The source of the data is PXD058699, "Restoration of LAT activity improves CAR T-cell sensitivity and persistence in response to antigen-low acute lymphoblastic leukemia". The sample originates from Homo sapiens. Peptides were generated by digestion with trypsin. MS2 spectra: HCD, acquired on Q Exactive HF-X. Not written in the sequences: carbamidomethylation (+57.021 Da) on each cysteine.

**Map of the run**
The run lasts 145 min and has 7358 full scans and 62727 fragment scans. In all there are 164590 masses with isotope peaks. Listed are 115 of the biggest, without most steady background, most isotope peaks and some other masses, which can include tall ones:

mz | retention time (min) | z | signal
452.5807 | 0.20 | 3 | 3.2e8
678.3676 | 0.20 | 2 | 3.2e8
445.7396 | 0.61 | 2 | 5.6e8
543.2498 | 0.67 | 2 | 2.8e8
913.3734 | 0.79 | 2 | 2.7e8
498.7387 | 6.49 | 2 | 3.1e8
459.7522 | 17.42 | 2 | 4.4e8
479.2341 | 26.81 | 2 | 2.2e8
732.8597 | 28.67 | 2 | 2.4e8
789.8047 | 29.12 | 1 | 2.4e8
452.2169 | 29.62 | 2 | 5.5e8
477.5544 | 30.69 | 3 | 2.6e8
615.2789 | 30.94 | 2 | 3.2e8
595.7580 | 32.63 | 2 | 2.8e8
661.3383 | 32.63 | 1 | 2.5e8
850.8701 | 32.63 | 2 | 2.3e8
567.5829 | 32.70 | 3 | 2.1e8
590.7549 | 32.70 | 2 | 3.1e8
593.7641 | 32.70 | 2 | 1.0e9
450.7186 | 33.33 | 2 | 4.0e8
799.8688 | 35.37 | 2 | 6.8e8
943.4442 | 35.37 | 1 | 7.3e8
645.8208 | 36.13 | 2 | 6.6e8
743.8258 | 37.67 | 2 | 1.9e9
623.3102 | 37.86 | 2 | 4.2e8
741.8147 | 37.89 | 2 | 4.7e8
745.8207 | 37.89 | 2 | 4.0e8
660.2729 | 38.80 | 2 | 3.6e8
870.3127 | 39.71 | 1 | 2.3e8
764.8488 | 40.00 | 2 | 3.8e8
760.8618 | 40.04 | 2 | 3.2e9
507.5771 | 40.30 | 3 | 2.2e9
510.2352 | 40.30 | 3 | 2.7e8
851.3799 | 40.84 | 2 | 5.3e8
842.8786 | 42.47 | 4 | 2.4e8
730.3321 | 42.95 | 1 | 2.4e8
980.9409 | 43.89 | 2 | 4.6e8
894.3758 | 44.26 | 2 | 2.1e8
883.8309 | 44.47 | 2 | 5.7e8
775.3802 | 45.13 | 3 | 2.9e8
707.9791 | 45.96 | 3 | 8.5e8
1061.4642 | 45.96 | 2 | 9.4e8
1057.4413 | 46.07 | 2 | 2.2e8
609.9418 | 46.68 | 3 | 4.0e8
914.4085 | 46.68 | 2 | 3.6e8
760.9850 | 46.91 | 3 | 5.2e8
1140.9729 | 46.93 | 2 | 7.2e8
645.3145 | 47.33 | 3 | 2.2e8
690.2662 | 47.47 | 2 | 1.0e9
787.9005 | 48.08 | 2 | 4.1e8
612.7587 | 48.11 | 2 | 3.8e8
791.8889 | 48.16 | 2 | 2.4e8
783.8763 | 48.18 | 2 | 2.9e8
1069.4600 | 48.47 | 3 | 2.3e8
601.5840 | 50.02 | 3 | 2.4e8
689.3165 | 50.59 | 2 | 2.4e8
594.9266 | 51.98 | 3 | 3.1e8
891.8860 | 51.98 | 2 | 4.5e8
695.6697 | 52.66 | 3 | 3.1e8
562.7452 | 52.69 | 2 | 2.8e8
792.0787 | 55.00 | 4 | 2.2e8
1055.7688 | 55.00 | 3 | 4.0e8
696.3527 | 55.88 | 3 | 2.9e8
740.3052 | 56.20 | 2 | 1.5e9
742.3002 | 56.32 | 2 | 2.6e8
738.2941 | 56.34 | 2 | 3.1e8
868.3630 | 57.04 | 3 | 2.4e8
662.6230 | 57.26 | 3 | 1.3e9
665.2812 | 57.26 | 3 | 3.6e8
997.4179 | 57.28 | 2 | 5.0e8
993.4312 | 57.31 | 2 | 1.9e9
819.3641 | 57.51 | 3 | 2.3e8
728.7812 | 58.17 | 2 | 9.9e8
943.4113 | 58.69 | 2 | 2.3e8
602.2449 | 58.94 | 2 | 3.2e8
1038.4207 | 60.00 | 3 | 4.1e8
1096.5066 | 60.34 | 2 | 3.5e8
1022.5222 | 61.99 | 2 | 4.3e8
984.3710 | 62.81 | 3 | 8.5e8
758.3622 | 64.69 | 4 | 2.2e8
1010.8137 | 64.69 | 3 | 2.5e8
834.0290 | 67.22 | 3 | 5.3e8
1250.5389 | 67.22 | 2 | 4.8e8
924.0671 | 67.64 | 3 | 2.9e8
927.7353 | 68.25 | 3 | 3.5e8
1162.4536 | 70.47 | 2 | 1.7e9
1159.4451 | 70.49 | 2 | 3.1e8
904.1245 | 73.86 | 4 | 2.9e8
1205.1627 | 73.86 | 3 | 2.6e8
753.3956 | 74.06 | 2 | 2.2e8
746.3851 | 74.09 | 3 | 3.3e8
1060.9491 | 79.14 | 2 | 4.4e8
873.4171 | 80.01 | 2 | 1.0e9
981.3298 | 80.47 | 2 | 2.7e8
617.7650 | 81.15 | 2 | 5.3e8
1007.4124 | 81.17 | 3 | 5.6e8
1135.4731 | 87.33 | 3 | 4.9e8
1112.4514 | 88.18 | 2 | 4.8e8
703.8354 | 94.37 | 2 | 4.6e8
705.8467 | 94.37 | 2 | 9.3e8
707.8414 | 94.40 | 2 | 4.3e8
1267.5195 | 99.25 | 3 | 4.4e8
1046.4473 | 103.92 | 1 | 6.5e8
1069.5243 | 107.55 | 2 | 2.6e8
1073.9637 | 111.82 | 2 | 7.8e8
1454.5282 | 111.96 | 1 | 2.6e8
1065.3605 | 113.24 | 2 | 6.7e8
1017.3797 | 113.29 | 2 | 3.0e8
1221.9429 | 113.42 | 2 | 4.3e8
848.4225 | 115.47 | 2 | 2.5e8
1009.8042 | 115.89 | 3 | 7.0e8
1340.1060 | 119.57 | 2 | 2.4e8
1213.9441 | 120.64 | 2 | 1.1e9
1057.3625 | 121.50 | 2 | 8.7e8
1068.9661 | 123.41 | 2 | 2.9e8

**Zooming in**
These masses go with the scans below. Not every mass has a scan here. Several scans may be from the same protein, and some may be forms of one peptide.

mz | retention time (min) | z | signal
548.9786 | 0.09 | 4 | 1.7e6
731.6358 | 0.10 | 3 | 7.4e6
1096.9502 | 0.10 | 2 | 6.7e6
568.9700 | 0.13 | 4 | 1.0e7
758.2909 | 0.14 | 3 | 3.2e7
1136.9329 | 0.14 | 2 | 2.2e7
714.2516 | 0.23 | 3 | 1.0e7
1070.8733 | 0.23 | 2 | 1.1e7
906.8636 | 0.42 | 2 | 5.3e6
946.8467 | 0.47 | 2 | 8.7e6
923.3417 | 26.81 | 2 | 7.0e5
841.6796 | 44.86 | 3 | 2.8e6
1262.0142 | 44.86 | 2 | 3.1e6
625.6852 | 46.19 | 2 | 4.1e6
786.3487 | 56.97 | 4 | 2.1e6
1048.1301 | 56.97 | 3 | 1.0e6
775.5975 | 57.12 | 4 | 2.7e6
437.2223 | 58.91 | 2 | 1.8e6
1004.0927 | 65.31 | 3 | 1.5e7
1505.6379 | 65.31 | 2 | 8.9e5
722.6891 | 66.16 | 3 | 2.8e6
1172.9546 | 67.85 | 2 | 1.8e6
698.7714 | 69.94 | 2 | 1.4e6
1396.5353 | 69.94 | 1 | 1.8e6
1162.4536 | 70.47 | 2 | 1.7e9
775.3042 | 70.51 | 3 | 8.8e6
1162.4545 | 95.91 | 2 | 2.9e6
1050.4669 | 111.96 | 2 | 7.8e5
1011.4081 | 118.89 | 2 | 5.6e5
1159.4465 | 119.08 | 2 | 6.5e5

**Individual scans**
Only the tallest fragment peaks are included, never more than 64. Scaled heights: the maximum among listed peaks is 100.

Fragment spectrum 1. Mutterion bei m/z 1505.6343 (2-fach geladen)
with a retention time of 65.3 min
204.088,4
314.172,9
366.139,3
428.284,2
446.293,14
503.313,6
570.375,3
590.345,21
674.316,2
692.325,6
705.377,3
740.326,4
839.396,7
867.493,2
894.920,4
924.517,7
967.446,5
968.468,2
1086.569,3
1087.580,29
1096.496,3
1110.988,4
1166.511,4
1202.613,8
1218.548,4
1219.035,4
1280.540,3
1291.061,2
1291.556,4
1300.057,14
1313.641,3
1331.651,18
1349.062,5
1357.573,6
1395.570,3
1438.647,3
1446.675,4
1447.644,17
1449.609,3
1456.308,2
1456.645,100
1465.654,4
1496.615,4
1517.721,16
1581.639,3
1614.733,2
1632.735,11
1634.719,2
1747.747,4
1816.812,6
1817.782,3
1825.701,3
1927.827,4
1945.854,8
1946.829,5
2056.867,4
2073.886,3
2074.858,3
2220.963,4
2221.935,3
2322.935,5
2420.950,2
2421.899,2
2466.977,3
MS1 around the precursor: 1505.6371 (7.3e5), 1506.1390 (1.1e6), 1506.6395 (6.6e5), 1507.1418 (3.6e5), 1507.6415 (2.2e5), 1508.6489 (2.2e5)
Fragment ions: 446.293: y4, 503.313: y5 +G, 590.345: y6 +S, 705.377: y7 +D, 867.493: y8 +R[Label:13C(6)], 924.517: y9 +G, 1087.580: y10 +Y, 1202.613: y11 +D, 1331.651: y12 +E, 1446.675: y13 +D, 1517.721: y14 +A, 1632.735: y15 +D, 1747.747: y16 +D, 1349.062: y23^2, 314.172: b3 +VVD, 692.325: b6 +YSQ, 839.396: b7 +F, 967.446: b8 +Q, 1096.496: b9 +E, 2420.950: b20, 428.284: y4-H2O, 1313.641: y12-H2O, 1614.733: y15-H2O, 1816.812: y17-H3PO4, 1945.854: y18-H3PO4, 2073.886: y19-H3PO4, 2220.963: y20-H3PO4, 1110.988: y20-H3PO4^2, 1300.057: y23-H3PO4^2, 1357.573: y24-H3PO4^2, 674.316: b6-H2O, 1280.540: b11-H3PO4, 1395.570: b12-H3PO4, 1581.639: b14-H3PO4, 1825.701: b16-H3PO4, 2322.935: b20-H3PO4, 2466.977: b22-H3PO4, 1456.645: prec-H3PO4^2, 1496.615: prec-H2O^2
Candidate: VVDYSQFQES[Phospho]DDADEDYGR[Label:13C(6)]DSGPPTK[Label:2H(4)] (0.99)

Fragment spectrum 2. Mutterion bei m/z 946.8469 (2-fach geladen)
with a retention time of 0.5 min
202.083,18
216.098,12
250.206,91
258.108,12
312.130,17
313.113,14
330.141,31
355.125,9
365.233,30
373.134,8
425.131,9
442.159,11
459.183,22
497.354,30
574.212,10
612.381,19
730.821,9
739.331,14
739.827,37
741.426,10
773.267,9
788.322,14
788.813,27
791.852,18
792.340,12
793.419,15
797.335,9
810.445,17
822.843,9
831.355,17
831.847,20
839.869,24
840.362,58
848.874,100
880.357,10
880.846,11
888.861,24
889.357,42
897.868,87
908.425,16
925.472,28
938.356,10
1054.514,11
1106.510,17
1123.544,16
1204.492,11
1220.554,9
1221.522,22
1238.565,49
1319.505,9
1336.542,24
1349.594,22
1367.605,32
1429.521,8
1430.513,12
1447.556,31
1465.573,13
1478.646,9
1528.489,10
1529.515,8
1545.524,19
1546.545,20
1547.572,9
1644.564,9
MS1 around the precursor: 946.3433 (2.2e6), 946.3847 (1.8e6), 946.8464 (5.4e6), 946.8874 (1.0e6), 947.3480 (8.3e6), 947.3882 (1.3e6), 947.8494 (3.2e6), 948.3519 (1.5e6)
Fragment ions: 250.206: y2 +VK[Label:2H(4)], 365.233: y3 +D, 497.354: y4 +K[Label:2H(4)], 612.381: y5 +D, 741.426: y6 +E, 908.425: y7 +S[Phospho], 202.083: b2 +NS, 330.141: b3 +Q, 459.183: b4 +E, 574.212: b5 +D, 810.445: y7-H3PO4, 925.472: y8-H3PO4, 1054.514: y9-H3PO4, 1221.522: y10-H3PO4, 1336.542: y11-H3PO4, 1465.573: y12-H3PO4, 1546.545: y12-NH3, 312.130: b3-H2O, 313.113: b3-NH3, 442.159: b4-NH3, 1545.524: b13-H3PO4, 773.267: b13-H3PO4^2, 897.868: prec-H3PO4^2, 216.098: int. SQ, 258.108: int. QE, 355.125: int. QED-H2O, 373.134: int. QED
Candidate: NSQEDS[Phospho]EDS[Phospho]EDK[Label:2H(4)]DVK[Label:2H(4)] (0.90)

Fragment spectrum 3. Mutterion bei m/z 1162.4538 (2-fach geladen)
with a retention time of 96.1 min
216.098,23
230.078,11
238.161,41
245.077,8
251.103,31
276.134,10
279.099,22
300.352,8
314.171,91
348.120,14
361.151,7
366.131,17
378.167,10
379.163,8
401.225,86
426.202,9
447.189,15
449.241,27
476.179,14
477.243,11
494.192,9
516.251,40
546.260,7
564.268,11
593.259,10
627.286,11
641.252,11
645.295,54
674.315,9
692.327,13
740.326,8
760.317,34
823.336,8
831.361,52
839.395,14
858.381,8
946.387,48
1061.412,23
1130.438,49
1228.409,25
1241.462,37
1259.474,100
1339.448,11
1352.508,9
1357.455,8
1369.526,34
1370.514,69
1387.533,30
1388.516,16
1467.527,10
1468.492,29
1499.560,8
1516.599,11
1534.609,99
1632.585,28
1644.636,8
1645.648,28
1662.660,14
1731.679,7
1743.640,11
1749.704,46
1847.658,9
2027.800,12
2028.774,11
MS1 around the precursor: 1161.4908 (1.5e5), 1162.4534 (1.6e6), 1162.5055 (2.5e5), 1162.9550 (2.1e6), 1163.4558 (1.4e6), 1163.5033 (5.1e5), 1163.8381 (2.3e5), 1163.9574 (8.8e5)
Against scan 1, the neutral mass is about 686.36 Da lighter. The peaks in common include scan 1's b3, b6 and b7. Shifted by that mass: scan 1's y9 to 238.161 (y2 here), y10 to 401.225 (y3 here), y11 to 516.251 (y4 here), y12 to 645.295 (y5 here), y13 to 760.317 (y6 here).
Fragment ions: 238.161: y2 +GR[Label:13C(6)], 401.225: y3 +Y, 516.251: y4 +D, 645.295: y5 +E, 760.317: y6 +D, 831.361: y7 +A, 946.387: y8 +D, 1061.412: y9 +D, 1228.409: y10 +S[Phospho], 1357.455: y11 +E, 1632.585: y13 +FQ, 1847.658: y15 +SQ, 314.171: b3 +VVD, 564.268: b5 +YS, 692.327: b6 +Q, 839.395: b7 +F, 627.286: y5-H2O, 1130.438: y10-H3PO4, 1259.474: y11-H3PO4, 1339.448: y11-H2O, 1387.533: y12-H3PO4, 1468.492: y12-NH3, 1534.609: y13-H3PO4, 1662.660: y14-H3PO4, 1749.704: y15-H3PO4, 2027.800: y17-H3PO4, 546.260: b5-H2O, 674.315: b6-H2O, 216.098: int. SQ, 245.077: int. DE, 251.103: int. YS, 276.134: int. QF, 279.099: int. DY, 348.120: int. DYS-H2O, 361.151: int. YSQ-H2O, 366.131: int. DYS, 378.167: int. VDY, 379.163: int. YSQ, 494.192: int. DYSQ
Candidate: VVDYSQFQES[Phospho]DDADEDYGR[Label:13C(6)] (0.99)

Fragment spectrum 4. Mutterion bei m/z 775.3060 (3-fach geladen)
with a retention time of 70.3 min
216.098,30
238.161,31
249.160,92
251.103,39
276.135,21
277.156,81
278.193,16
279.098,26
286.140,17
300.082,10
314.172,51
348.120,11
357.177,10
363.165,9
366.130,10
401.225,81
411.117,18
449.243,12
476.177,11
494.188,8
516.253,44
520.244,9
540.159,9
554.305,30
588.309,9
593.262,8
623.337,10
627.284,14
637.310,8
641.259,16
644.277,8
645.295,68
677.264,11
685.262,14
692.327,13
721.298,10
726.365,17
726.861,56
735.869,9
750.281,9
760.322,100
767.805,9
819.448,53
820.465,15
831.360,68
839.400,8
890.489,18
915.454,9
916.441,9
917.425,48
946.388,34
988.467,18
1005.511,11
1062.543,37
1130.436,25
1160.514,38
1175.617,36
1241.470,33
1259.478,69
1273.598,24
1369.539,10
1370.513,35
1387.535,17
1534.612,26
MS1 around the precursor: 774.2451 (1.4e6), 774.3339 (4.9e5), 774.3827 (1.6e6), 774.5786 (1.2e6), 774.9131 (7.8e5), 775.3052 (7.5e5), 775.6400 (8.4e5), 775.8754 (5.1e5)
Same neutral mass as scan 3, at another charge, but 26 min earlier. Shared peaks include that scan's b7, y2, y3, y4, y5, y6, y7 and y8.
Fragment ions: 238.161: y2 +GR[Label:13C(6)], 401.225: y3 +Y, 516.253: y4 +D, 645.295: y5 +E, 760.322: y6 +D, 831.360: y7 +A, 946.388: y8 +D, 314.172: b3 +VVD, 692.327: b6 +YSQ, 839.400: b7 +F, 627.284: y5-H2O, 1130.436: y10-H3PO4, 1259.478: y11-H3PO4, 1387.535: y12-H3PO4, 1534.612: y13-H3PO4, 767.805: y13-H3PO4^2, 348.120: int. DYS-H2O, 363.165: int. SQF, 366.130: int. DYS, 494.188: int. DYSQ
Candidate: VVDYSQFQES[Phospho]DDADEDYGR[Label:13C(6)] (0.99)

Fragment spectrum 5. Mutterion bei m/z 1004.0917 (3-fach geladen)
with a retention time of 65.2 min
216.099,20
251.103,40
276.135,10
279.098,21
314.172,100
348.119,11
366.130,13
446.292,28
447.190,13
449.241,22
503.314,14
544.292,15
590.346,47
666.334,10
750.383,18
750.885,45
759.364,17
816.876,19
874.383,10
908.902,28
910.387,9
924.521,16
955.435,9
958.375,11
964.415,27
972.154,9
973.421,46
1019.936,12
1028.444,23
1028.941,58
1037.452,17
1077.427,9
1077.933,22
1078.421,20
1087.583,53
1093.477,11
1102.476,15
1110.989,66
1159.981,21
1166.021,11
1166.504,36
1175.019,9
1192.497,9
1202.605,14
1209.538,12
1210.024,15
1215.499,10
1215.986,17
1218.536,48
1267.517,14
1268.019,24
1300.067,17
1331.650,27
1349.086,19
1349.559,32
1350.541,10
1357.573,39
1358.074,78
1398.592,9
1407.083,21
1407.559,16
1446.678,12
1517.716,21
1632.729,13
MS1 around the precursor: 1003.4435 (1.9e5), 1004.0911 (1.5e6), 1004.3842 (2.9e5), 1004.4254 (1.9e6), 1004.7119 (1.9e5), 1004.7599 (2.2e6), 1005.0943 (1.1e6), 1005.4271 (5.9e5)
Same neutral mass as scan 1, in a different charge state and at about the same time. Shared peaks include scan 1's y6, y9, y10, y11, y12, y13, y14 and y15.
Fragment ions: 446.292: y4, 503.314: y5 +G, 590.346: y6 +S, 924.521: y9 +GR[Label:13C(6)]D, 1087.583: y10 +Y, 544.292: y10^2, 1202.605: y11 +D, 1331.650: y12 +E, 666.334: y12^2, 1446.678: y13 +D, 1517.716: y14 +A, 759.364: y14^2, 1632.729: y15 +D, 816.876: y15^2, 874.383: y16^2 +D, 1159.981: y20^2, 1267.517: y22^2 +SQ, 314.172: b3 +VVD, 908.902: y17-H3PO4^2, 973.421: y18-H3PO4^2, 1037.452: y19-H3PO4^2, 1077.427: y19-H2O^2, 1077.933: y19-NH3^2, 1110.989: y20-H3PO4^2, 1175.019: y21-H3PO4^2, 1215.499: y21-NH3^2, 1218.536: y22-H3PO4^2, 1300.067: y23-H3PO4^2, 1357.573: y24-H3PO4^2, 216.099: int. SQ, 251.103: int. YS, 276.135: int. QF, 279.098: int. DY, 348.119: int. DYS-H2O, 366.130: int. DYS, 1268.019: y22^2+i, 1358.074: y24-H3PO4^2+i
Candidate: VVDYSQFQES[Phospho]DDADEDYGR[Label:13C(6)]DSGPPTK[Label:2H(4)] (0.99)

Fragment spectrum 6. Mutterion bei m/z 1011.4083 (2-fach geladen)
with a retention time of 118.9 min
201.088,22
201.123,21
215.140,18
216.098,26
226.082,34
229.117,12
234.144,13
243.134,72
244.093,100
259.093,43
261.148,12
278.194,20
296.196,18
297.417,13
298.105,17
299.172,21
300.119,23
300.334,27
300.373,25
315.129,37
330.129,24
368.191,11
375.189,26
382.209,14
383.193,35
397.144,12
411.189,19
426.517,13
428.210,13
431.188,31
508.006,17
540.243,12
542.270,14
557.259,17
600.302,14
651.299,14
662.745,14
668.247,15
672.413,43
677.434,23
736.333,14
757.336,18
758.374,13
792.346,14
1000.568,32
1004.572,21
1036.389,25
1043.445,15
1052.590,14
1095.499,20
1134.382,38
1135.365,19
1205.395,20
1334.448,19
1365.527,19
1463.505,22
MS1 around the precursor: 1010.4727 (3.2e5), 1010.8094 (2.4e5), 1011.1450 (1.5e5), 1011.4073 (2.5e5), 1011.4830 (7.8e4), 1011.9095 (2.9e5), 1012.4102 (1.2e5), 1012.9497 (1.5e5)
Fragment ions: 261.148: y2 +EI, 375.189: y3 +N, 215.140: b2 +IT, 600.302: b6, 1134.382: b10, 1334.448: b12 +AE, 1463.505: b13 +E, 243.134: y2-H2O, 296.196: b3-H2O, 1365.527: b13-H3PO4, 299.172: int. LAN, 315.129: int. ANE, 330.129: int. EAE
Candidate: ITVNGDS[Phospho]S[Phospho]AEAEELANEI (0.90)

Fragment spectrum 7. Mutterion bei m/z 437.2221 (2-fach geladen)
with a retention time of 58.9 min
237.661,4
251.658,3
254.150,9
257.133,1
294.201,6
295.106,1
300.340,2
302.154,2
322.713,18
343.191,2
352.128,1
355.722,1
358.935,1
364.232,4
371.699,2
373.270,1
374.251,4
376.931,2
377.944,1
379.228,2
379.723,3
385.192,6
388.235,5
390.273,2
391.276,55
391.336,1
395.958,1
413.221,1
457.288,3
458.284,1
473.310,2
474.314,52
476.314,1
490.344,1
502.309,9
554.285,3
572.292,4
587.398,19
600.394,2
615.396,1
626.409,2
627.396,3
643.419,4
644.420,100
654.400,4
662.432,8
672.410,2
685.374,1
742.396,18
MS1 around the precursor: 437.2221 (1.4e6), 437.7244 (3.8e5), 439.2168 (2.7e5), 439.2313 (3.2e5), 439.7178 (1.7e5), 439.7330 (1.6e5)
Fragment ions: 391.276: y3 +PLR[Label:13C(6)], 572.292: y4 +T[Phospho], 685.374: y5 +I, 343.191: y5^2, 742.396: y6 +G, 371.699: y6^2, 302.154: b3 +MGI, 374.251: y3-NH3, 474.314: y4-H3PO4, 554.285: y4-H2O, 237.661: y4-H3PO4^2, 587.398: y5-H3PO4, 294.201: y5-H3PO4^2, 644.420: y6-H3PO4, 322.713: y6-H3PO4^2, 385.192: b4-H3PO4, 388.235: prec-H3PO4^2, 295.106: int. IT[Phospho], 352.128: int. GIT[Phospho]
Candidate: MGIT[Phospho]PLR[Label:13C(6)] (0.95) / MGLT[Phospho]PLR[Label:13C(6)] (0.05)

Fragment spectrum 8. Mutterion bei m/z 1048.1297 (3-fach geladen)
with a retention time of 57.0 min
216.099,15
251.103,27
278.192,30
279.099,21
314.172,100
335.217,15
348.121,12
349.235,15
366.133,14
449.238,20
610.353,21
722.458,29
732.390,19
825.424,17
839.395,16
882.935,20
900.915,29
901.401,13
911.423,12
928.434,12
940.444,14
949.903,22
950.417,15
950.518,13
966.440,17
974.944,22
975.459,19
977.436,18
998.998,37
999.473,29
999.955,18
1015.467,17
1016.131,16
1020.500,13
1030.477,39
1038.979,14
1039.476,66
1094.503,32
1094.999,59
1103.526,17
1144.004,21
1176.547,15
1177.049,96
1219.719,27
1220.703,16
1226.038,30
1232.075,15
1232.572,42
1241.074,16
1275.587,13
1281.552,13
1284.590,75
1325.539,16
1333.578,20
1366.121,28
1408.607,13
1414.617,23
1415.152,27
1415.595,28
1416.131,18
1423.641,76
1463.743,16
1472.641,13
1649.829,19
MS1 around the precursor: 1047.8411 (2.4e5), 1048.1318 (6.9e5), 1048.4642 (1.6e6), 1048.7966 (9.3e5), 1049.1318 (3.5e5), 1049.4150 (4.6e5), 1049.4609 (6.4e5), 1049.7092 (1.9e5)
Against scan 1, this peptide measures about 132.11 Da heavier. Shared peaks include scan 1's b3 and b7. Shifted by that mass: scan 1's y6 to 722.458 (y7 here), y10 to 1219.719 (y11 here), y12 to 1463.743 (y13 here), y14 to 1649.829 (y15 here).
Fragment ions: 722.458: y7, 1219.719: y11, 610.353: y11^2, 1463.743: y13 +ED, 732.390: y13^2, 1649.829: y15 +AD, 825.424: y15^2, 882.935: y16^2 +D, 940.444: y17^2 +D, 1226.038: y21^2, 1333.578: y23^2 +SQ, 1472.641: y25^2 +DY, 314.172: b3 +VVD, 839.395: b7, 974.944: y18-H3PO4^2, 1039.476: y19-H3PO4^2, 1103.526: y20-H3PO4^2, 1144.004: y20-NH3^2, 1177.049: y21-H3PO4^2, 1241.074: y22-H3PO4^2, 1281.552: y22-NH3^2, 1284.590: y23-H3PO4^2, 1366.121: y24-H3PO4^2, 1423.641: y25-H3PO4^2, 950.417: b8-NH3, 1015.467: prec-H3PO4^3, 216.099: int. SQ, 251.103: int. YS, 279.099: int. DY, 348.121: int. DYS-H2O, 366.133: int. DYS
Candidate: VVDYSQFQES[Phospho]DDADEDYGR[Label:13C(6)]DSGPPTK[Label:2H(4)]K[Label:2H(4)] (0.99)

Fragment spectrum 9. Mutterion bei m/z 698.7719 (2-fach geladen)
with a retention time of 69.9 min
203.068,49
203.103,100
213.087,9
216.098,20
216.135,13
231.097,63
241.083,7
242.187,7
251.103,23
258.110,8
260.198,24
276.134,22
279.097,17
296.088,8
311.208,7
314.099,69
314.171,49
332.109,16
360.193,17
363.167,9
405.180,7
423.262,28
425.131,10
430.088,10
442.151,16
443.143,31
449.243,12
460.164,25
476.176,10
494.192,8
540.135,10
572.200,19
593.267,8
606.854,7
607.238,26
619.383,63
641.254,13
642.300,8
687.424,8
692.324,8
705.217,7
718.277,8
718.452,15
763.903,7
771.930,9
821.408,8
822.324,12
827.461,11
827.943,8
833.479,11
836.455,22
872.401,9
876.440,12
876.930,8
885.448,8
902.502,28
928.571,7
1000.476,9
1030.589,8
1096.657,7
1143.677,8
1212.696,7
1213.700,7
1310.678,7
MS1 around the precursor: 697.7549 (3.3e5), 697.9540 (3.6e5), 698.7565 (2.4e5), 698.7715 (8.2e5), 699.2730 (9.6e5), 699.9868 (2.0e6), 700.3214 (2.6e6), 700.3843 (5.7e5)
Relative to scan 3, this peptide measures about 927.36 Da lighter. The peaks in common include that scan's b3 and b6. Shifted by that mass: that scan's y11 to 430.088 (y3 here), y13 to 705.217 (y5 here).
Fragment ions: 430.088: y3 +ES[Phospho]D, 705.217: y5 +FQ, 314.171: b3 +VVD, 692.324: b6 +YSQ, 203.068: y2-H3PO4, 332.109: y3-H3PO4, 460.164: y4-H3PO4, 540.135: y4-H2O, 607.238: y5-H3PO4, 822.324: y7-H3PO4
Candidate: VVDYSQFQES[Phospho]D (0.99)

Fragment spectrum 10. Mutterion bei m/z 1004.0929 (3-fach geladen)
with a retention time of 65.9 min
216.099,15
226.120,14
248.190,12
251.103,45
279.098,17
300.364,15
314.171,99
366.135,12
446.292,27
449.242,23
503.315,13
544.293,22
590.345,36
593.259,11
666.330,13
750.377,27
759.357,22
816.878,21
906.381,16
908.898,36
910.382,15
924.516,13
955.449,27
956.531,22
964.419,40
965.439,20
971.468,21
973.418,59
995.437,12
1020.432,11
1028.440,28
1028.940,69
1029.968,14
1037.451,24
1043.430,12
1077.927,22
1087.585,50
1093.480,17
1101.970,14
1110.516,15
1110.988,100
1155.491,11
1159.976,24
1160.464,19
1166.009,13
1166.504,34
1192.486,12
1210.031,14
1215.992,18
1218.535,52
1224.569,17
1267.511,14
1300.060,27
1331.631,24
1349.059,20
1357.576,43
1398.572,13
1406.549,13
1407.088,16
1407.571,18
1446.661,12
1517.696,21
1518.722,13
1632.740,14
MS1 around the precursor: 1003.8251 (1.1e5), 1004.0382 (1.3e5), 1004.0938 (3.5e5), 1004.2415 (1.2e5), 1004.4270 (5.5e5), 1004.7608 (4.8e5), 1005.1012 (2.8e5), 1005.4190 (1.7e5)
Same neutral mass as scan 1, at another charge. Shared peaks include scan 1's y6, y9, y10, y12, y13, y14, y15 and y23^2.
Fragment ions: 446.292: y4, 503.315: y5 +G, 590.345: y6 +S, 924.516: y9 +GR[Label:13C(6)]D, 1087.585: y10 +Y, 544.293: y10^2, 1331.631: y12 +ED, 666.330: y12^2, 1446.661: y13 +D, 1517.696: y14 +A, 759.357: y14^2, 1632.740: y15 +D, 816.878: y15^2, 1159.976: y20^2, 1267.511: y22^2 +SQ, 1349.059: y23^2 +Y, 1406.549: y24^2 +D, 314.171: b3 +VVD, 908.898: y17-H3PO4^2, 973.418: y18-H3PO4^2, 1037.451: y19-H3PO4^2, 1077.927: y19-NH3^2, 1110.988: y20-H3PO4^2, 1218.535: y22-H3PO4^2, 1300.060: y23-H3PO4^2, 1357.576: y24-H3PO4^2, 1407.088: y25-H3PO4^2, 216.099: int. SQ, 251.103: int. YS, 279.098: int. DY
Candidate: VVDYSQFQES[Phospho]DDADEDYGR[Label:13C(6)]DSGPPTK[Label:2H(4)] (0.99)

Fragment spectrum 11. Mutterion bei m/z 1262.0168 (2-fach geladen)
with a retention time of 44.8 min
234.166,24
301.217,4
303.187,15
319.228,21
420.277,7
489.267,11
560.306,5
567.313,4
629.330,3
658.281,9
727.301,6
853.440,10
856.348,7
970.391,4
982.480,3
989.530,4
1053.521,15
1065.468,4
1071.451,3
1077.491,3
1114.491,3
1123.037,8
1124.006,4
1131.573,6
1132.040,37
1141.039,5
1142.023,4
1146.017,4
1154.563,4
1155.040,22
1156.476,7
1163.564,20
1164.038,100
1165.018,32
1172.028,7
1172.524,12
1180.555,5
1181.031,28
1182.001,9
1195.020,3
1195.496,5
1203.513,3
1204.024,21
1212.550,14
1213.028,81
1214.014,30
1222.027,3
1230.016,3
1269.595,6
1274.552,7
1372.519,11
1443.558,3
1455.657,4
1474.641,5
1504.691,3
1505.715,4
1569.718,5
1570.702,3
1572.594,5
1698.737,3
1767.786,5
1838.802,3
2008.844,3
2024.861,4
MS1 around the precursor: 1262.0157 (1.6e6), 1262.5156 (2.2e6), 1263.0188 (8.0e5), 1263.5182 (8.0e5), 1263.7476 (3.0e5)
Fragment ions: 319.228: y3 +PAK[Label:2H(4)], 420.277: y4 +T, 567.313: y5 +M[Oxidation], 853.440: y8 +GTQ, 982.480: y9 +E, 1053.521: y10 +A, 1269.595: y12 +TD, 1455.657: y14 +GE, 1698.737: y16 +EN, 234.166: b2 +R[Label:13C(6)]A, 658.281: b5 +S[Phospho]WA, 301.217: y3-H2O, 1838.802: y18-H3PO4, 303.187: b3-H3PO4, 489.267: b4-H3PO4, 560.306: b5-H3PO4, 727.301: b6-H3PO4, 856.348: b7-H3PO4, 970.391: b8-H3PO4, 1372.519: b12-H3PO4, 1443.558: b13-H3PO4, 1572.594: b14-H3PO4, 1213.028: prec-H3PO4^2, 1230.016: prec-CH4SO^2
Candidate: R[Label:13C(6)]AS[Phospho]WAS[Phospho]ENGETDAEGTQM[Oxidation]TPAK[Label:2H(4)] (0.99)

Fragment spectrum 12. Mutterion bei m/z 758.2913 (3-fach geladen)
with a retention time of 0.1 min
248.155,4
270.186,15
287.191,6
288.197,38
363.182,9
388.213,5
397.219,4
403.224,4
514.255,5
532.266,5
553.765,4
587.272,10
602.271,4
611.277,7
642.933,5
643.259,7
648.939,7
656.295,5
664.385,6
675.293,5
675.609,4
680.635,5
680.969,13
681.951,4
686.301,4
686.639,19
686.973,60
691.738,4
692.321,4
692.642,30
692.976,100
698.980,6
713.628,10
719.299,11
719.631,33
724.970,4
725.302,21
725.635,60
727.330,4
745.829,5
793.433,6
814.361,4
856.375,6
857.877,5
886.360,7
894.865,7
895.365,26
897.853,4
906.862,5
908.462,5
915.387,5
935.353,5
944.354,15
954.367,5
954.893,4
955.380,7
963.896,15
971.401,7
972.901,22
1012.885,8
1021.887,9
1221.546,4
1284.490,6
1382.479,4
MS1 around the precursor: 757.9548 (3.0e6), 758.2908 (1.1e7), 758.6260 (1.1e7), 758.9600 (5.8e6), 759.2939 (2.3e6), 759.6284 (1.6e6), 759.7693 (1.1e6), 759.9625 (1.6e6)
Fragment ions: 288.197: y2 +HK[Label:2H(4)], 403.224: y3 +D, 532.266: y4 +E, 664.385: y5 +K[Label:2H(4)], 793.433: y6 +E, 397.219: y6^2, 908.462: y7 +D, 248.155: b2 +K[Label:2H(4)]D, 363.182: b3 +D, 587.272: b5 +SH, 270.186: y2-H2O, 514.255: y4-H2O, 388.213: y6-H2O^2, 553.765: y9-H3PO4^2, 1221.546: y10-H3PO4, 611.277: y10-H3PO4^2, 906.862: y15-H3PO4^2, 1021.887: y17-H3PO4^2, 656.295: b6-H3PO4, 727.330: b7-H3PO4, 856.375: b8-H3PO4, 971.401: b9-H3PO4, 1382.479: b12-H3PO4, 691.738: b12-H3PO4^2, 944.354: b16-H3PO4^2, 1012.885: b17-H3PO4^2, 725.635: prec-H3PO4^3
Candidate: K[Label:2H(4)]DDSHS[Phospho]AEDS[Phospho]EDEK[Label:2H(4)]EDHK[Label:2H(4)] (0.80) / K[Label:2H(4)]DDS[Phospho]HSAEDS[Phospho]EDEK[Label:2H(4)]EDHK[Label:2H(4)] (0.05)

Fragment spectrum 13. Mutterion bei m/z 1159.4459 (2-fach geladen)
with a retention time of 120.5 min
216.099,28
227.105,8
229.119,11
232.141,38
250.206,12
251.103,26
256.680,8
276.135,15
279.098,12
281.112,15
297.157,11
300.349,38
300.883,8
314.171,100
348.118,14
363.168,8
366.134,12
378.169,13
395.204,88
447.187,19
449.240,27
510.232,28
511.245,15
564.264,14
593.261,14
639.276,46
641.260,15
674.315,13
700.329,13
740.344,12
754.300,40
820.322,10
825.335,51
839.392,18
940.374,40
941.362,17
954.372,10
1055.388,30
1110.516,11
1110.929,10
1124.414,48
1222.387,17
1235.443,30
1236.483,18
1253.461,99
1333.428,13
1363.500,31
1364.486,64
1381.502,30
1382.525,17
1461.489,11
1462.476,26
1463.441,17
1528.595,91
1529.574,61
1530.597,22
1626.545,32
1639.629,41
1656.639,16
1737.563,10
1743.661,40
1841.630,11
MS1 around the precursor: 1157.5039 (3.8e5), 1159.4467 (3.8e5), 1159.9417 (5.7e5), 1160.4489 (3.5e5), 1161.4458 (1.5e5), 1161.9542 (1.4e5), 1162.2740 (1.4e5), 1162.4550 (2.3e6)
Against scan 3, the neutral mass is about 6.02 Da lighter. Recurring here: that scan's b3, b5 and b7. Shifted by that mass: scan 3's y2 to 232.141, y3 to 395.204, y4 to 510.232, y5 to 639.276, y6 to 754.300.
Fragment ions: 232.141: y2 +GR, 395.204: y3 +Y, 510.232: y4 +D, 639.276: y5 +E, 754.300: y6 +D, 825.335: y7 +A, 940.374: y8 +D, 1055.388: y9 +D, 1222.387: y10 +S[Phospho], 1626.545: y13 +FQE, 1841.630: y15 +SQ, 314.171: b3 +VVD, 564.264: b5 +YS, 839.392: b7 +QF, 1124.414: y10-H3PO4, 1253.461: y11-H3PO4, 1333.428: y11-H2O, 1381.502: y12-H3PO4, 1461.489: y12-H2O, 1462.476: y12-NH3, 1528.595: y13-H3PO4, 1656.639: y14-H3PO4, 1743.661: y15-H3PO4, 674.315: b6-H2O, 216.099: int. SQ, 251.103: int. YS, 276.135: int. QF, 279.098: int. DY, 363.168: int. SQF
Candidate: VVDYSQFQES[Phospho]DDADEDYGR (0.99)

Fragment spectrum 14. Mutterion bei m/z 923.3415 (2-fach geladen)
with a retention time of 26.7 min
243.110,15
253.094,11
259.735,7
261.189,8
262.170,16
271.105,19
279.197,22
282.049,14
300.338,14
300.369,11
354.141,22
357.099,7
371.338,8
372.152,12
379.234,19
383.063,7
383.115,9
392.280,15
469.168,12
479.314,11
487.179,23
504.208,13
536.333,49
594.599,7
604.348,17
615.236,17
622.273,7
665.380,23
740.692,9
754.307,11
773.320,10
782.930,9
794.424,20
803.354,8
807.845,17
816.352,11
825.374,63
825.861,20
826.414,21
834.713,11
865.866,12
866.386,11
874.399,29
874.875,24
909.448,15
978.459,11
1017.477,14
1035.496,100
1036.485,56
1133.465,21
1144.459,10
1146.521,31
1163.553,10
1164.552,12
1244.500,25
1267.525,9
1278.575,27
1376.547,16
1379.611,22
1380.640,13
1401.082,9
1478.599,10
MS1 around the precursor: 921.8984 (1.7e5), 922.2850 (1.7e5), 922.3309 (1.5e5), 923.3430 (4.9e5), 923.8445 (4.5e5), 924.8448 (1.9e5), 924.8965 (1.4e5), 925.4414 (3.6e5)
Fragment ions: 279.197: y2 +QK[Label:2H(4)], 392.280: y3 +L, 479.314: y4 +S, 536.333: y5 +G, 665.380: y6 +E, 794.424: y7 +E, 909.448: y8 +D, 1133.465: y10 +GS[Phospho], 1376.547: y12 +DQ, 282.049: b2 +NS[Phospho], 261.189: y2-H2O, 262.170: y2-NH3, 978.459: y9-H3PO4, 1035.496: y10-H3PO4, 1163.553: y11-H3PO4, 1244.500: y11-NH3, 1278.575: y12-H3PO4, 1379.611: y13-H3PO4, 271.105: b3-H3PO4, 372.152: b4-H3PO4, 487.179: b5-H3PO4, 615.236: b6-H3PO4, 1164.552: y11-H3PO4+i
Candidate: NS[Phospho]STDQGS[Phospho]DEEGSLQK[Label:2H(4)] (0.95)

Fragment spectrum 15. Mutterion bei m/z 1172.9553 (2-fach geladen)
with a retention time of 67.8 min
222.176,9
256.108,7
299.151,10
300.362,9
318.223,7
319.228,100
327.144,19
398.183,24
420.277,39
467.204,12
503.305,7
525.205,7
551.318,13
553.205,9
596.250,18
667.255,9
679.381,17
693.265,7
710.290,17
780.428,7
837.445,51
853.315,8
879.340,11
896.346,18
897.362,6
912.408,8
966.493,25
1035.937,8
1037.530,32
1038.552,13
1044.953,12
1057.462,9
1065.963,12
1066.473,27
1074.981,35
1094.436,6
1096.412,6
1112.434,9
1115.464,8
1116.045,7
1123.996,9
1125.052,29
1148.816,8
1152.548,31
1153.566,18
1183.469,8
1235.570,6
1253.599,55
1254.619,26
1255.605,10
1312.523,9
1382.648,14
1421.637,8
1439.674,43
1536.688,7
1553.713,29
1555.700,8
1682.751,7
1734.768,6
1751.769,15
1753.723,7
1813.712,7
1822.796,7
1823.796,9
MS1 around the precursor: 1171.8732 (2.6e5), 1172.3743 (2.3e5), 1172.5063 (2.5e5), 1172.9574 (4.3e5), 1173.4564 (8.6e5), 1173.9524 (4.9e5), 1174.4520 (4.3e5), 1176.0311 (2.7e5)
Fragment ions: 222.176: y2 +AK[Label:2H(4)], 319.228: y3 +P, 420.277: y4 +T, 551.318: y5 +M, 679.381: y6 +Q, 780.428: y7 +T, 837.445: y8 +G, 966.493: y9 +E, 1037.530: y10 +A, 1152.548: y11 +D, 1253.599: y12 +T, 1382.648: y13 +E, 1439.674: y14 +G, 1553.713: y15 +N, 1682.751: y16 +E, 1421.637: y14-H2O, 1536.688: y15-NH3, 1751.769: y17-H3PO4, 1822.796: y18-H3PO4, 327.144: b3-H3PO4, 398.183: b4-H3PO4, 1823.796: y18-H3PO4+i
Candidate: AS[Phospho]WAS[Phospho]ENGETDAEGTQMTPAK[Label:2H(4)] (0.99)

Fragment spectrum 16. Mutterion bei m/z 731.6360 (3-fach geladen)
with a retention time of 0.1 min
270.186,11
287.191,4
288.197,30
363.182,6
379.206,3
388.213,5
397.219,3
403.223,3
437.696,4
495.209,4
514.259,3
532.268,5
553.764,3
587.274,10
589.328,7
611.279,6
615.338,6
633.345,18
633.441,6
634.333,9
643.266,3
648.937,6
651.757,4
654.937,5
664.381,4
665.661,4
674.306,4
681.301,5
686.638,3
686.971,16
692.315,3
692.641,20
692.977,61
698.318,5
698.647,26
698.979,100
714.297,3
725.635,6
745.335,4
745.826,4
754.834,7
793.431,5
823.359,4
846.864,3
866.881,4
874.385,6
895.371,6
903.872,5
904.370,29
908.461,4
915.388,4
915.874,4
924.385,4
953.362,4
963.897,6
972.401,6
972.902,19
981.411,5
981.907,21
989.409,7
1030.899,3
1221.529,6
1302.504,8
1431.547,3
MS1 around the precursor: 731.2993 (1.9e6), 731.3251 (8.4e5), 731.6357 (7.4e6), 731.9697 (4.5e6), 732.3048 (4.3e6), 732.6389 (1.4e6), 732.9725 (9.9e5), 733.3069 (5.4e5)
Fragment ions: 288.197: y2 +HK[Label:2H(4)], 403.223: y3 +D, 532.268: y4 +E, 664.381: y5 +K[Label:2H(4)], 793.431: y6 +E, 397.219: y6^2, 908.461: y7 +D, 915.874: y15^2, 1030.899: y17^2 +DD, 363.182: b3 +K[Label:2H(4)]DD, 587.274: b5 +SH, 674.306: b6 +S, 745.335: b7 +A, 874.385: b8 +E, 437.696: b8^2, 989.409: b9 +D, 495.209: b9^2, 953.362: b16^2, 270.186: y2-H2O, 514.259: y4-H2O, 388.213: y6-H2O^2, 553.764: y9-H3PO4^2, 611.279: y10-H3PO4^2, 754.834: y13-H3PO4^2, 823.359: y14-H3PO4^2, 866.881: y15-H3PO4^2, 924.385: y16-H3PO4^2, 981.907: y17-H3PO4^2, 1302.504: b12-H3PO4, 651.757: b12-H3PO4^2, 1431.547: b13-H3PO4, 846.864: b15-H3PO4^2, 904.370: b16-H3PO4^2, 972.902: b17-H3PO4^2, 698.979: prec-H3PO4^3, 725.635: prec-H2O^3
Candidate: K[Label:2H(4)]DDSHSAEDS[Phospho]EDEK[Label:2H(4)]EDHK[Label:2H(4)] (0.90)

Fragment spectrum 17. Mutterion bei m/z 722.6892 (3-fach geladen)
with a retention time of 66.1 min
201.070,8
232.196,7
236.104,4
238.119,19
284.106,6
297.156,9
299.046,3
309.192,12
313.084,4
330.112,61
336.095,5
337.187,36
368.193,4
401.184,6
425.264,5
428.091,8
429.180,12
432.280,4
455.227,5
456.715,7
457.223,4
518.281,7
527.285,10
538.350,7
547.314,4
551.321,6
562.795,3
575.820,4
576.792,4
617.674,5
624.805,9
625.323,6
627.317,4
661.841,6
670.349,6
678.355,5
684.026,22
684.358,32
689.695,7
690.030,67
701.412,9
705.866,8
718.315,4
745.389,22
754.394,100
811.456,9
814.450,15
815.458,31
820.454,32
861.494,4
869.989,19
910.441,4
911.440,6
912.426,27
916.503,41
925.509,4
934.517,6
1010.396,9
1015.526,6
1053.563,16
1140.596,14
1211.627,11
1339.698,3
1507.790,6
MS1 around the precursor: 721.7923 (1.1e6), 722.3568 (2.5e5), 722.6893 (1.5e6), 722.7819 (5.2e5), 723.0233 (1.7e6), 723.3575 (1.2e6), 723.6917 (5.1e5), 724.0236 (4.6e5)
Fragment ions: 425.264: y3 +LMR[Label:13C(6)], 538.350: y4 +L, 701.412: y5 +Y, 815.458: y6 +N, 916.503: y7 +T, 1053.563: y8 +H, 527.285: y8^2, 1140.596: y9 +S, 1211.627: y10 +A, 1339.698: y11 +Q, 670.349: y11^2, 705.866: y12^2 +A, 1507.790: y13 +P, 754.394: y13^2, 820.454: y14^2 +K[Label:2H(4)], 869.989: y15^2 +V, 934.517: y16^2 +E, 299.046: b2 +S[Phospho]M, 428.091: b3 +E, 518.281: y8-H2O^2, 661.841: y11-NH3^2, 745.389: y13-H2O^2, 811.456: y14-H2O^2, 925.509: y16-H2O^2, 201.070: b2-H3PO4, 330.112: b3-H3PO4, 429.180: b4-H3PO4, 1015.526: b10-H3PO4, 576.792: b11-H3PO4^2, 627.317: b12-H3PO4^2, 690.030: prec-H3PO4^3, 232.196: int. VK[Label:2H(4)], 297.156: int. PAQ, 368.193: int. PAQA, 455.227: int. PAQAS
Candidate: S[Phospho]MEVK[Label:2H(4)]PAQASHTNYLLMR[Label:13C(6)] (0.99)

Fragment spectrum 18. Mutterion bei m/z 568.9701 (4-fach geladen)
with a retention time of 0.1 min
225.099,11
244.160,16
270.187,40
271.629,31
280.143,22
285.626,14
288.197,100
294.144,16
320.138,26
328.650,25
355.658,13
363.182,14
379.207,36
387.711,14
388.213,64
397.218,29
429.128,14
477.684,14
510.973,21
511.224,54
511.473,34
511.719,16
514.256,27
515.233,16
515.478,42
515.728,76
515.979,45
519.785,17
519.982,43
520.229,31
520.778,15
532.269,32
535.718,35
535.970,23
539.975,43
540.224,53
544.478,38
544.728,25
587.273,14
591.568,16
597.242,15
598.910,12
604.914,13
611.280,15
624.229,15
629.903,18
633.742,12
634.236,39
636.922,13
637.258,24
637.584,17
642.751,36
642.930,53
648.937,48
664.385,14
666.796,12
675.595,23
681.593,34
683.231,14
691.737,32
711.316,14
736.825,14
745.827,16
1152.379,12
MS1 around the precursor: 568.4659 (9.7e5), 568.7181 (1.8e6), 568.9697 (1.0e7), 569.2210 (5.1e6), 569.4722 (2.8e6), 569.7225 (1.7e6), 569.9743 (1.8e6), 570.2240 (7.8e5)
Relative to scan 16, the neutral mass is about 79.97 Da heavier. Shared peaks include scan 16's b3, b5, y2, y4, y5 and y6^2. Moved by the same mass, divided by the ion's charge: that scan's b8^2 to 477.684.
Fragment ions: 288.197: y2 +HK[Label:2H(4)], 532.269: y4 +ED, 664.385: y5 +K[Label:2H(4)], 397.218: y6^2 +E, 363.182: b3 +K[Label:2H(4)]DD, 587.273: b5 +SH, 294.144: b5^2, 477.684: b8^2 +S[Phospho]AE, 624.229: b15^3, 270.187: y2-H2O, 514.256: y4-H2O, 515.233: y4-NH3, 388.213: y6-H2O^2, 611.280: y10-H3PO4^2, 711.316: y12-H3PO4^2, 285.626: b5-NH3^2, 328.650: b6-H3PO4^2, 634.236: b11-H3PO4^2, 691.737: b12-H3PO4^2, 544.478: prec-H3PO4^4, 544.728: prec-H3PO4^4+i
Candidate: K[Label:2H(4)]DDSHS[Phospho]AEDS[Phospho]EDEK[Label:2H(4)]EDHK[Label:2H(4)] (0.85) / other (0.15)

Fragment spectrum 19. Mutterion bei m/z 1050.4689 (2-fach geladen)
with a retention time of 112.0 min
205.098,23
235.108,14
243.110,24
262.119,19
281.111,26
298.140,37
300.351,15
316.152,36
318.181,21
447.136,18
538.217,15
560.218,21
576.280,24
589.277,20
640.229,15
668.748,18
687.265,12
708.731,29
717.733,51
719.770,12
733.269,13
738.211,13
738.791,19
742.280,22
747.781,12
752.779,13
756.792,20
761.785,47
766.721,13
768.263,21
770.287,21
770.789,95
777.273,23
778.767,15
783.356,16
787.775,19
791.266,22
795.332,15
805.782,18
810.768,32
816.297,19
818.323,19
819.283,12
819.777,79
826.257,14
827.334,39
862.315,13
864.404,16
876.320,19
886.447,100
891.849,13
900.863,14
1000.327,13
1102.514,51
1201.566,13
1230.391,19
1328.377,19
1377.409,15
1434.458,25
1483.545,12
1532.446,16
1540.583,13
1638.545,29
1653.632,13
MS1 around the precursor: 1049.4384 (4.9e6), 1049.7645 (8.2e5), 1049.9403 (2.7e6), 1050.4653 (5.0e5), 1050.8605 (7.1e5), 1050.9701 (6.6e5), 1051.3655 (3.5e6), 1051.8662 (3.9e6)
Fragment ions: 243.110: y2 +SH, 576.280: y5 +SFV, 886.447: y8 +PNV, 1102.514: y10 +SE, 316.152: b3 +DSL, 827.334: y15-H2O^2, 298.140: b3-H2O
Candidate: DSLLDTS[Phospho]SVSEPNVSFVSH (0.35) / DSLLDT[Phospho]SSVSEPNVSFVSH (0.25) / DSLLDTSS[Phospho]VSEPNVSFVSH (0.20) / other (0.20)

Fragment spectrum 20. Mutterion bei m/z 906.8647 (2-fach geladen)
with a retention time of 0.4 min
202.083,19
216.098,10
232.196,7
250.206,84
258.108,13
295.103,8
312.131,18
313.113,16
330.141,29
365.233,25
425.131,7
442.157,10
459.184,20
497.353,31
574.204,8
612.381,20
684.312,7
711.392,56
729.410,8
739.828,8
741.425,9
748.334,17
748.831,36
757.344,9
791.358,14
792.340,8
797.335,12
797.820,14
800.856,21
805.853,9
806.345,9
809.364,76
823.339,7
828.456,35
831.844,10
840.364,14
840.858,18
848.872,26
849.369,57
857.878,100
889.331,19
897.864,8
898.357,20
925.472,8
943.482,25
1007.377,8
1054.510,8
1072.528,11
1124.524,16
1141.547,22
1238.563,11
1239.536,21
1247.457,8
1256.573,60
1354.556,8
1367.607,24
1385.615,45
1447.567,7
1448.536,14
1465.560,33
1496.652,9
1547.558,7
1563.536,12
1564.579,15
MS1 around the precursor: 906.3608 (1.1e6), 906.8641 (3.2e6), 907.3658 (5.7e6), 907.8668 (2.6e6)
Compared with scan 2, the neutral mass is about 79.96 Da lighter. Shared peaks include that scan's b2, b3, b4, y2, y3, y4, y5 and y6. Shifted by that mass: that scan's y7 to 828.456.
Fragment ions: 250.206: y2 +VK[Label:2H(4)], 365.233: y3 +D, 497.353: y4 +K[Label:2H(4)], 612.381: y5 +D, 741.425: y6 +E, 828.456: y7 +S, 943.482: y8 +D, 1072.528: y9 +E, 1239.536: y10 +S[Phospho], 1354.556: y11 +D, 202.083: b2 +NS, 330.141: b3 +Q, 459.184: b4 +E, 1563.536: b13, 232.196: y2-H2O, 925.472: y8-H2O, 1054.510: y9-H2O, 1141.547: y10-H3PO4, 1256.573: y11-H3PO4, 1385.615: y12-H3PO4, 757.344: y13-H3PO4^2, 797.820: y13-NH3^2, 800.856: y14-H3PO4^2, 312.131: b3-H2O, 313.113: b3-NH3, 442.157: b4-NH3, 1465.560: b13-H3PO4, 857.878: prec-H3PO4^2, 897.864: prec-H2O^2, 898.357: prec-NH3^2, 216.098: int. SQ, 258.108: int. QE
Candidate: NSQEDS[Phospho]EDSEDK[Label:2H(4)]DVK[Label:2H(4)] (0.99)

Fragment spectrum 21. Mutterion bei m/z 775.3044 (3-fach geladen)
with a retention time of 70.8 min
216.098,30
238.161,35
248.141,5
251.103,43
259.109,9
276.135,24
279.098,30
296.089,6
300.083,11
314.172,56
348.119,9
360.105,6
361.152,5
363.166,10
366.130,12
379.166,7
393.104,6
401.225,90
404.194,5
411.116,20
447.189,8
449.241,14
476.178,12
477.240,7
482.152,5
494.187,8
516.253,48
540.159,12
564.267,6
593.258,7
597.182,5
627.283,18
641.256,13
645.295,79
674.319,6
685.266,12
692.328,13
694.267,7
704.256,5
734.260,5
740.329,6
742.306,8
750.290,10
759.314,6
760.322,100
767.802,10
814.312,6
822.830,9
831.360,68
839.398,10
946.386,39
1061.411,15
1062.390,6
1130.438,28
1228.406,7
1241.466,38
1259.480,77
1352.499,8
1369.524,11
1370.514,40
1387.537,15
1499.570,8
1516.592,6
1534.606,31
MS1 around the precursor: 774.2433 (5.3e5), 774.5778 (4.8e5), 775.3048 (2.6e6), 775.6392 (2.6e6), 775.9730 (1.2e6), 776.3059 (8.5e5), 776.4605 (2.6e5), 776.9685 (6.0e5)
Same neutral mass as scan 3, at another charge, but 25 min earlier. Shared peaks include scan 3's y3, y4, y5, y6, y7, y8, y9 and y10.
Fragment ions: 238.161: y2 +GR[Label:13C(6)], 401.225: y3 +Y, 516.253: y4 +D, 645.295: y5 +E, 760.322: y6 +D, 831.360: y7 +A, 946.386: y8 +D, 1061.411: y9 +D, 1228.406: y10 +S[Phospho], 314.172: b3 +VVD, 477.240: b4 +Y, 564.267: b5 +S, 692.328: b6 +Q, 839.398: b7 +F, 627.283: y5-H2O, 742.306: y6-H2O, 1130.438: y10-H3PO4, 1259.480: y11-H3PO4, 1387.537: y12-H3PO4, 694.267: y12-H3PO4^2, 734.260: y12-H2O^2, 1534.606: y13-H3PO4, 767.802: y13-H3PO4^2, 674.319: b6-H2O, 449.241: a4, 216.098: int. SQ, 248.141: int. QF-CO, 251.103: int. YS, 276.135: int. QF, 279.098: int. DY, 348.119: int. DYS-H2O, 360.105: int. DED, 363.166: int. SQF, 366.130: int. DYS, 404.194: int. QFQ, 494.187: int. DYSQ
Candidate: VVDYSQFQES[Phospho]DDADEDYGR[Label:13C(6)] (0.99)

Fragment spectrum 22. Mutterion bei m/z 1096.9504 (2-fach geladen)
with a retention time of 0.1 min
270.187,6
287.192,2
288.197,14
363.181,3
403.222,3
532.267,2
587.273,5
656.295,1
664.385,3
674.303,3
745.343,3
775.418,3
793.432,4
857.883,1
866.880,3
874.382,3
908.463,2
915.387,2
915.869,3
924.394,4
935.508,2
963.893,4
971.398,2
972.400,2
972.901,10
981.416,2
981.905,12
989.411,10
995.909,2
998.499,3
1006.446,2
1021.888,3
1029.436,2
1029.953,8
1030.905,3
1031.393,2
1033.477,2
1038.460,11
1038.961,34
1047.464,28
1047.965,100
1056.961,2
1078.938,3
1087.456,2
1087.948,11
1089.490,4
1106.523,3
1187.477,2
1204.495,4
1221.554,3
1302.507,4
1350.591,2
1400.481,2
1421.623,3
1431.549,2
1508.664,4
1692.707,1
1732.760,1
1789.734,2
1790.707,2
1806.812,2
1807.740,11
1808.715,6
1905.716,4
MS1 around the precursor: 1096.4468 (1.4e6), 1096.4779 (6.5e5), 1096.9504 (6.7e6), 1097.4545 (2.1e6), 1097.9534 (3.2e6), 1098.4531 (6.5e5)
Same neutral mass as scan 16, at another charge and at about the same time. The peaks in common include scan 16's y2, y3, y4, y5, y6, y7, y15^2 and y17^2.
Fragment ions: 288.197: y2 +HK[Label:2H(4)], 403.222: y3 +D, 532.267: y4 +E, 664.385: y5 +K[Label:2H(4)], 793.432: y6 +E, 908.463: y7 +D, 1204.495: y9 +S[Phospho]E, 915.869: y15^2, 1030.905: y17^2 +DD, 363.181: b3 +K[Label:2H(4)]DD, 587.273: b5 +SH, 674.303: b6 +S, 745.343: b7 +A, 874.382: b8 +E, 989.411: b9 +D, 1400.481: b12 +S[Phospho]ED, 1905.716: b16, 1021.888: b17^2 +H, 270.187: y2-H2O, 775.418: y6-H2O, 1106.523: y9-H3PO4, 1221.554: y10-H3PO4, 1350.591: y11-H3PO4, 1421.623: y12-H3PO4, 1508.664: y13-H3PO4, 1732.760: y15-H3PO4, 866.880: y15-H3PO4^2, 924.394: y16-H3PO4^2, 981.905: y17-H3PO4^2, 656.295: b6-H2O, 971.398: b9-H2O, 1187.477: b11-H3PO4, 1302.507: b12-H3PO4, 1431.549: b13-H3PO4, 1692.707: b15-H3PO4, 1807.740: b16-H3PO4, 972.901: b17-H3PO4^2, 1047.965: prec-H3PO4^2, 1087.948: prec-H2O^2, 972.400: b9-H2O+i
Candidate: K[Label:2H(4)]DDSHSAEDS[Phospho]EDEK[Label:2H(4)]EDHK[Label:2H(4)] (0.90)

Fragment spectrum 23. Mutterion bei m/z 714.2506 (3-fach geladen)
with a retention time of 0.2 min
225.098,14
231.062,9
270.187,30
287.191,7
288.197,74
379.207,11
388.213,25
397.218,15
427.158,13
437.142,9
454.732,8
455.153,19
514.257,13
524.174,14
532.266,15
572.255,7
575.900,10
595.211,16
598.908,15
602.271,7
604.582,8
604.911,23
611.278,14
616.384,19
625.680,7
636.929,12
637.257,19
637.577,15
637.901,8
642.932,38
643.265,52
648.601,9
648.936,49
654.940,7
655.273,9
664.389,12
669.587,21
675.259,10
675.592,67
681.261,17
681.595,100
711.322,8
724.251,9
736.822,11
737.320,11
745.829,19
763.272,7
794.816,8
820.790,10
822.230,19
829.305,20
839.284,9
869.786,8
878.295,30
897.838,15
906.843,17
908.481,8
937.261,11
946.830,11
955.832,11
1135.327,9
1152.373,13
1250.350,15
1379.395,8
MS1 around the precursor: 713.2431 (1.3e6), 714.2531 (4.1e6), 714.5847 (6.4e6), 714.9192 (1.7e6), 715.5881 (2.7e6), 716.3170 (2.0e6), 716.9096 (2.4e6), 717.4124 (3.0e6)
Against scan 16, this peptide measures about 52.16 Da lighter. Recurring here: scan 16's y2, y4, y5 and y6^2. Moved by the same mass: scan 16's b8 to 822.230 (b7 here), b9 to 937.261 (b8 here).
Fragment ions: 288.197: y2 +HK[Label:2H(4)], 532.266: y4 +ED, 664.389: y5 +K[Label:2H(4)], 397.218: y6^2 +E, 454.732: y7^2 +D, 231.062: b2 +DD, 455.153: b4 +SH, 822.230: b7 +S[Phospho]AE, 937.261: b8 +D, 270.187: y2-H2O, 514.257: y4-H2O, 388.213: y6-H2O^2, 611.278: y10-H3PO4^2, 711.322: y12-H3PO4^2, 794.816: y13-H3PO4^2, 437.142: b4-H2O, 524.174: b5-H3PO4, 595.211: b6-H3PO4, 724.251: b7-H3PO4, 839.284: b8-H3PO4, 1135.327: b10-H3PO4, 1250.350: b11-H3PO4, 625.680: b11-H3PO4^2, 1379.395: b12-H3PO4, 820.790: b14-H3PO4^2, 878.295: b15-H3PO4^2, 946.830: b16-H3PO4^2, 427.158: a4, 681.595: prec-H3PO4^3, 225.098: int. SH
Candidate: DDSHS[Phospho]AEDS[Phospho]EDEK[Label:2H(4)]EDHK[Label:2H(4)] (0.90)

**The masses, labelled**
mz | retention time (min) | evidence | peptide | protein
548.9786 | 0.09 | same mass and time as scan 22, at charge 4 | K[Label:2H(4)]DDSHSAEDS[Phospho]EDEK[Label:2H(4)]EDHK[Label:2H(4)] | NUCKS1
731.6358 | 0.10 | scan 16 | K[Label:2H(4)]DDSHSAEDS[Phospho]EDEK[Label:2H(4)]EDHK[Label:2H(4)] | NUCKS1
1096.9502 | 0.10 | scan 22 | K[Label:2H(4)]DDSHSAEDS[Phospho]EDEK[Label:2H(4)]EDHK[Label:2H(4)] | NUCKS1
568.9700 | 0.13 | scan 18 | K[Label:2H(4)]DDSHS[Phospho]AEDS[Phospho]EDEK[Label:2H(4)]EDHK[Label:2H(4)] | NUCKS1
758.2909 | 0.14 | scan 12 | K[Label:2H(4)]DDSHS[Phospho]AEDS[Phospho]EDEK[Label:2H(4)]EDHK[Label:2H(4)] (site uncertain) | NUCKS1
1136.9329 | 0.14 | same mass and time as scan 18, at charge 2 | K[Label:2H(4)]DDSHS[Phospho]AEDS[Phospho]EDEK[Label:2H(4)]EDHK[Label:2H(4)] | NUCKS1
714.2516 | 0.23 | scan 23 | DDSHS[Phospho]AEDS[Phospho]EDEK[Label:2H(4)]EDHK[Label:2H(4)] | NUCKS1
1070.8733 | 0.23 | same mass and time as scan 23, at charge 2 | DDSHS[Phospho]AEDS[Phospho]EDEK[Label:2H(4)]EDHK[Label:2H(4)] | NUCKS1
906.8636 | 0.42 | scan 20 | NSQEDS[Phospho]EDSEDK[Label:2H(4)]DVK[Label:2H(4)] | NUCKS1
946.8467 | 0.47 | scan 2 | NSQEDS[Phospho]EDS[Phospho]EDK[Label:2H(4)]DVK[Label:2H(4)] | NUCKS1
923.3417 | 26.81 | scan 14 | NS[Phospho]STDQGS[Phospho]DEEGSLQK[Label:2H(4)] | GTF3C1
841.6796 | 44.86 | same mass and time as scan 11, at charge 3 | R[Label:13C(6)]AS[Phospho]WAS[Phospho]ENGETDAEGTQM[Oxidation]TPAK[Label:2H(4)] | GTF3C1
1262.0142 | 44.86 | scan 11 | R[Label:13C(6)]AS[Phospho]WAS[Phospho]ENGETDAEGTQM[Oxidation]TPAK[Label:2H(4)] | GTF3C1
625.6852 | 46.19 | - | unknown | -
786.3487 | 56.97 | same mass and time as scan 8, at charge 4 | VVDYSQFQES[Phospho]DDADEDYGR[Label:13C(6)]DSGPPTK[Label:2H(4)]K[Label:2H(4)] | NUCKS1
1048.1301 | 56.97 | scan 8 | VVDYSQFQES[Phospho]DDADEDYGR[Label:13C(6)]DSGPPTK[Label:2H(4)]K[Label:2H(4)] | NUCKS1
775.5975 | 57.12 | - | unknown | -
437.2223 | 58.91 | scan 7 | MGIT[Phospho]PLR[Label:13C(6)] | GTF3C1 (or a close relative)
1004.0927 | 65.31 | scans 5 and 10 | VVDYSQFQES[Phospho]DDADEDYGR[Label:13C(6)]DSGPPTK[Label:2H(4)] | NUCKS1
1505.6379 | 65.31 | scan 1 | VVDYSQFQES[Phospho]DDADEDYGR[Label:13C(6)]DSGPPTK[Label:2H(4)] | NUCKS1
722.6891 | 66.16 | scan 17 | S[Phospho]MEVK[Label:2H(4)]PAQASHTNYLLMR[Label:13C(6)] | GTF3C1
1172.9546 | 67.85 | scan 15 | AS[Phospho]WAS[Phospho]ENGETDAEGTQMTPAK[Label:2H(4)] | GTF3C1
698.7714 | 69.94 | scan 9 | VVDYSQFQES[Phospho]D | NUCKS1
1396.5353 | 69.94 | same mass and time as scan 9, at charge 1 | VVDYSQFQES[Phospho]D | NUCKS1
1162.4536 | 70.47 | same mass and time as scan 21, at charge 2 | VVDYSQFQES[Phospho]DDADEDYGR[Label:13C(6)] | NUCKS1
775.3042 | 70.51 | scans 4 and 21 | VVDYSQFQES[Phospho]DDADEDYGR[Label:13C(6)] | NUCKS1
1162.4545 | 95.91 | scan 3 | VVDYSQFQES[Phospho]DDADEDYGR[Label:13C(6)] | NUCKS1
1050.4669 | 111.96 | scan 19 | DSLLDTS[Phospho]SVSEPNVSFVSH (only a guess) | GTF3C1, if the peptide is right
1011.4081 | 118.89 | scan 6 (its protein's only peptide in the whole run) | ITVNGDS[Phospho]S[Phospho]AEAEELANEI | NAA15 (rests on one peptide)
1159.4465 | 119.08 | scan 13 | VVDYSQFQES[Phospho]DDADEDYGR | NUCKS1

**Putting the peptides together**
- Scans 1, 2, 3, 4, 5, 8, 9, 10, 12, 13, 16, 18, 20, 21, 22 and 23: 7 peptides of Nuclear ubiquitous casein and cyclin-dependent kinase substrate 1 (NUCKS1, Q9H1E3). These scans cover residues 10-36, 53-67 and 70-87 of its 243 residues.
- Scans 7, 11, 14, 15 and 17: 5 peptides of General transcription factor 3C polypeptide 1 (GTF3C1, Q12789). These scans cover residues 771-777, 1061-1076, 1632-1649 and 1863-1884 of its 2109 residues. 1 of the peptides could also come from a close relative. Scan 19 may belong here too.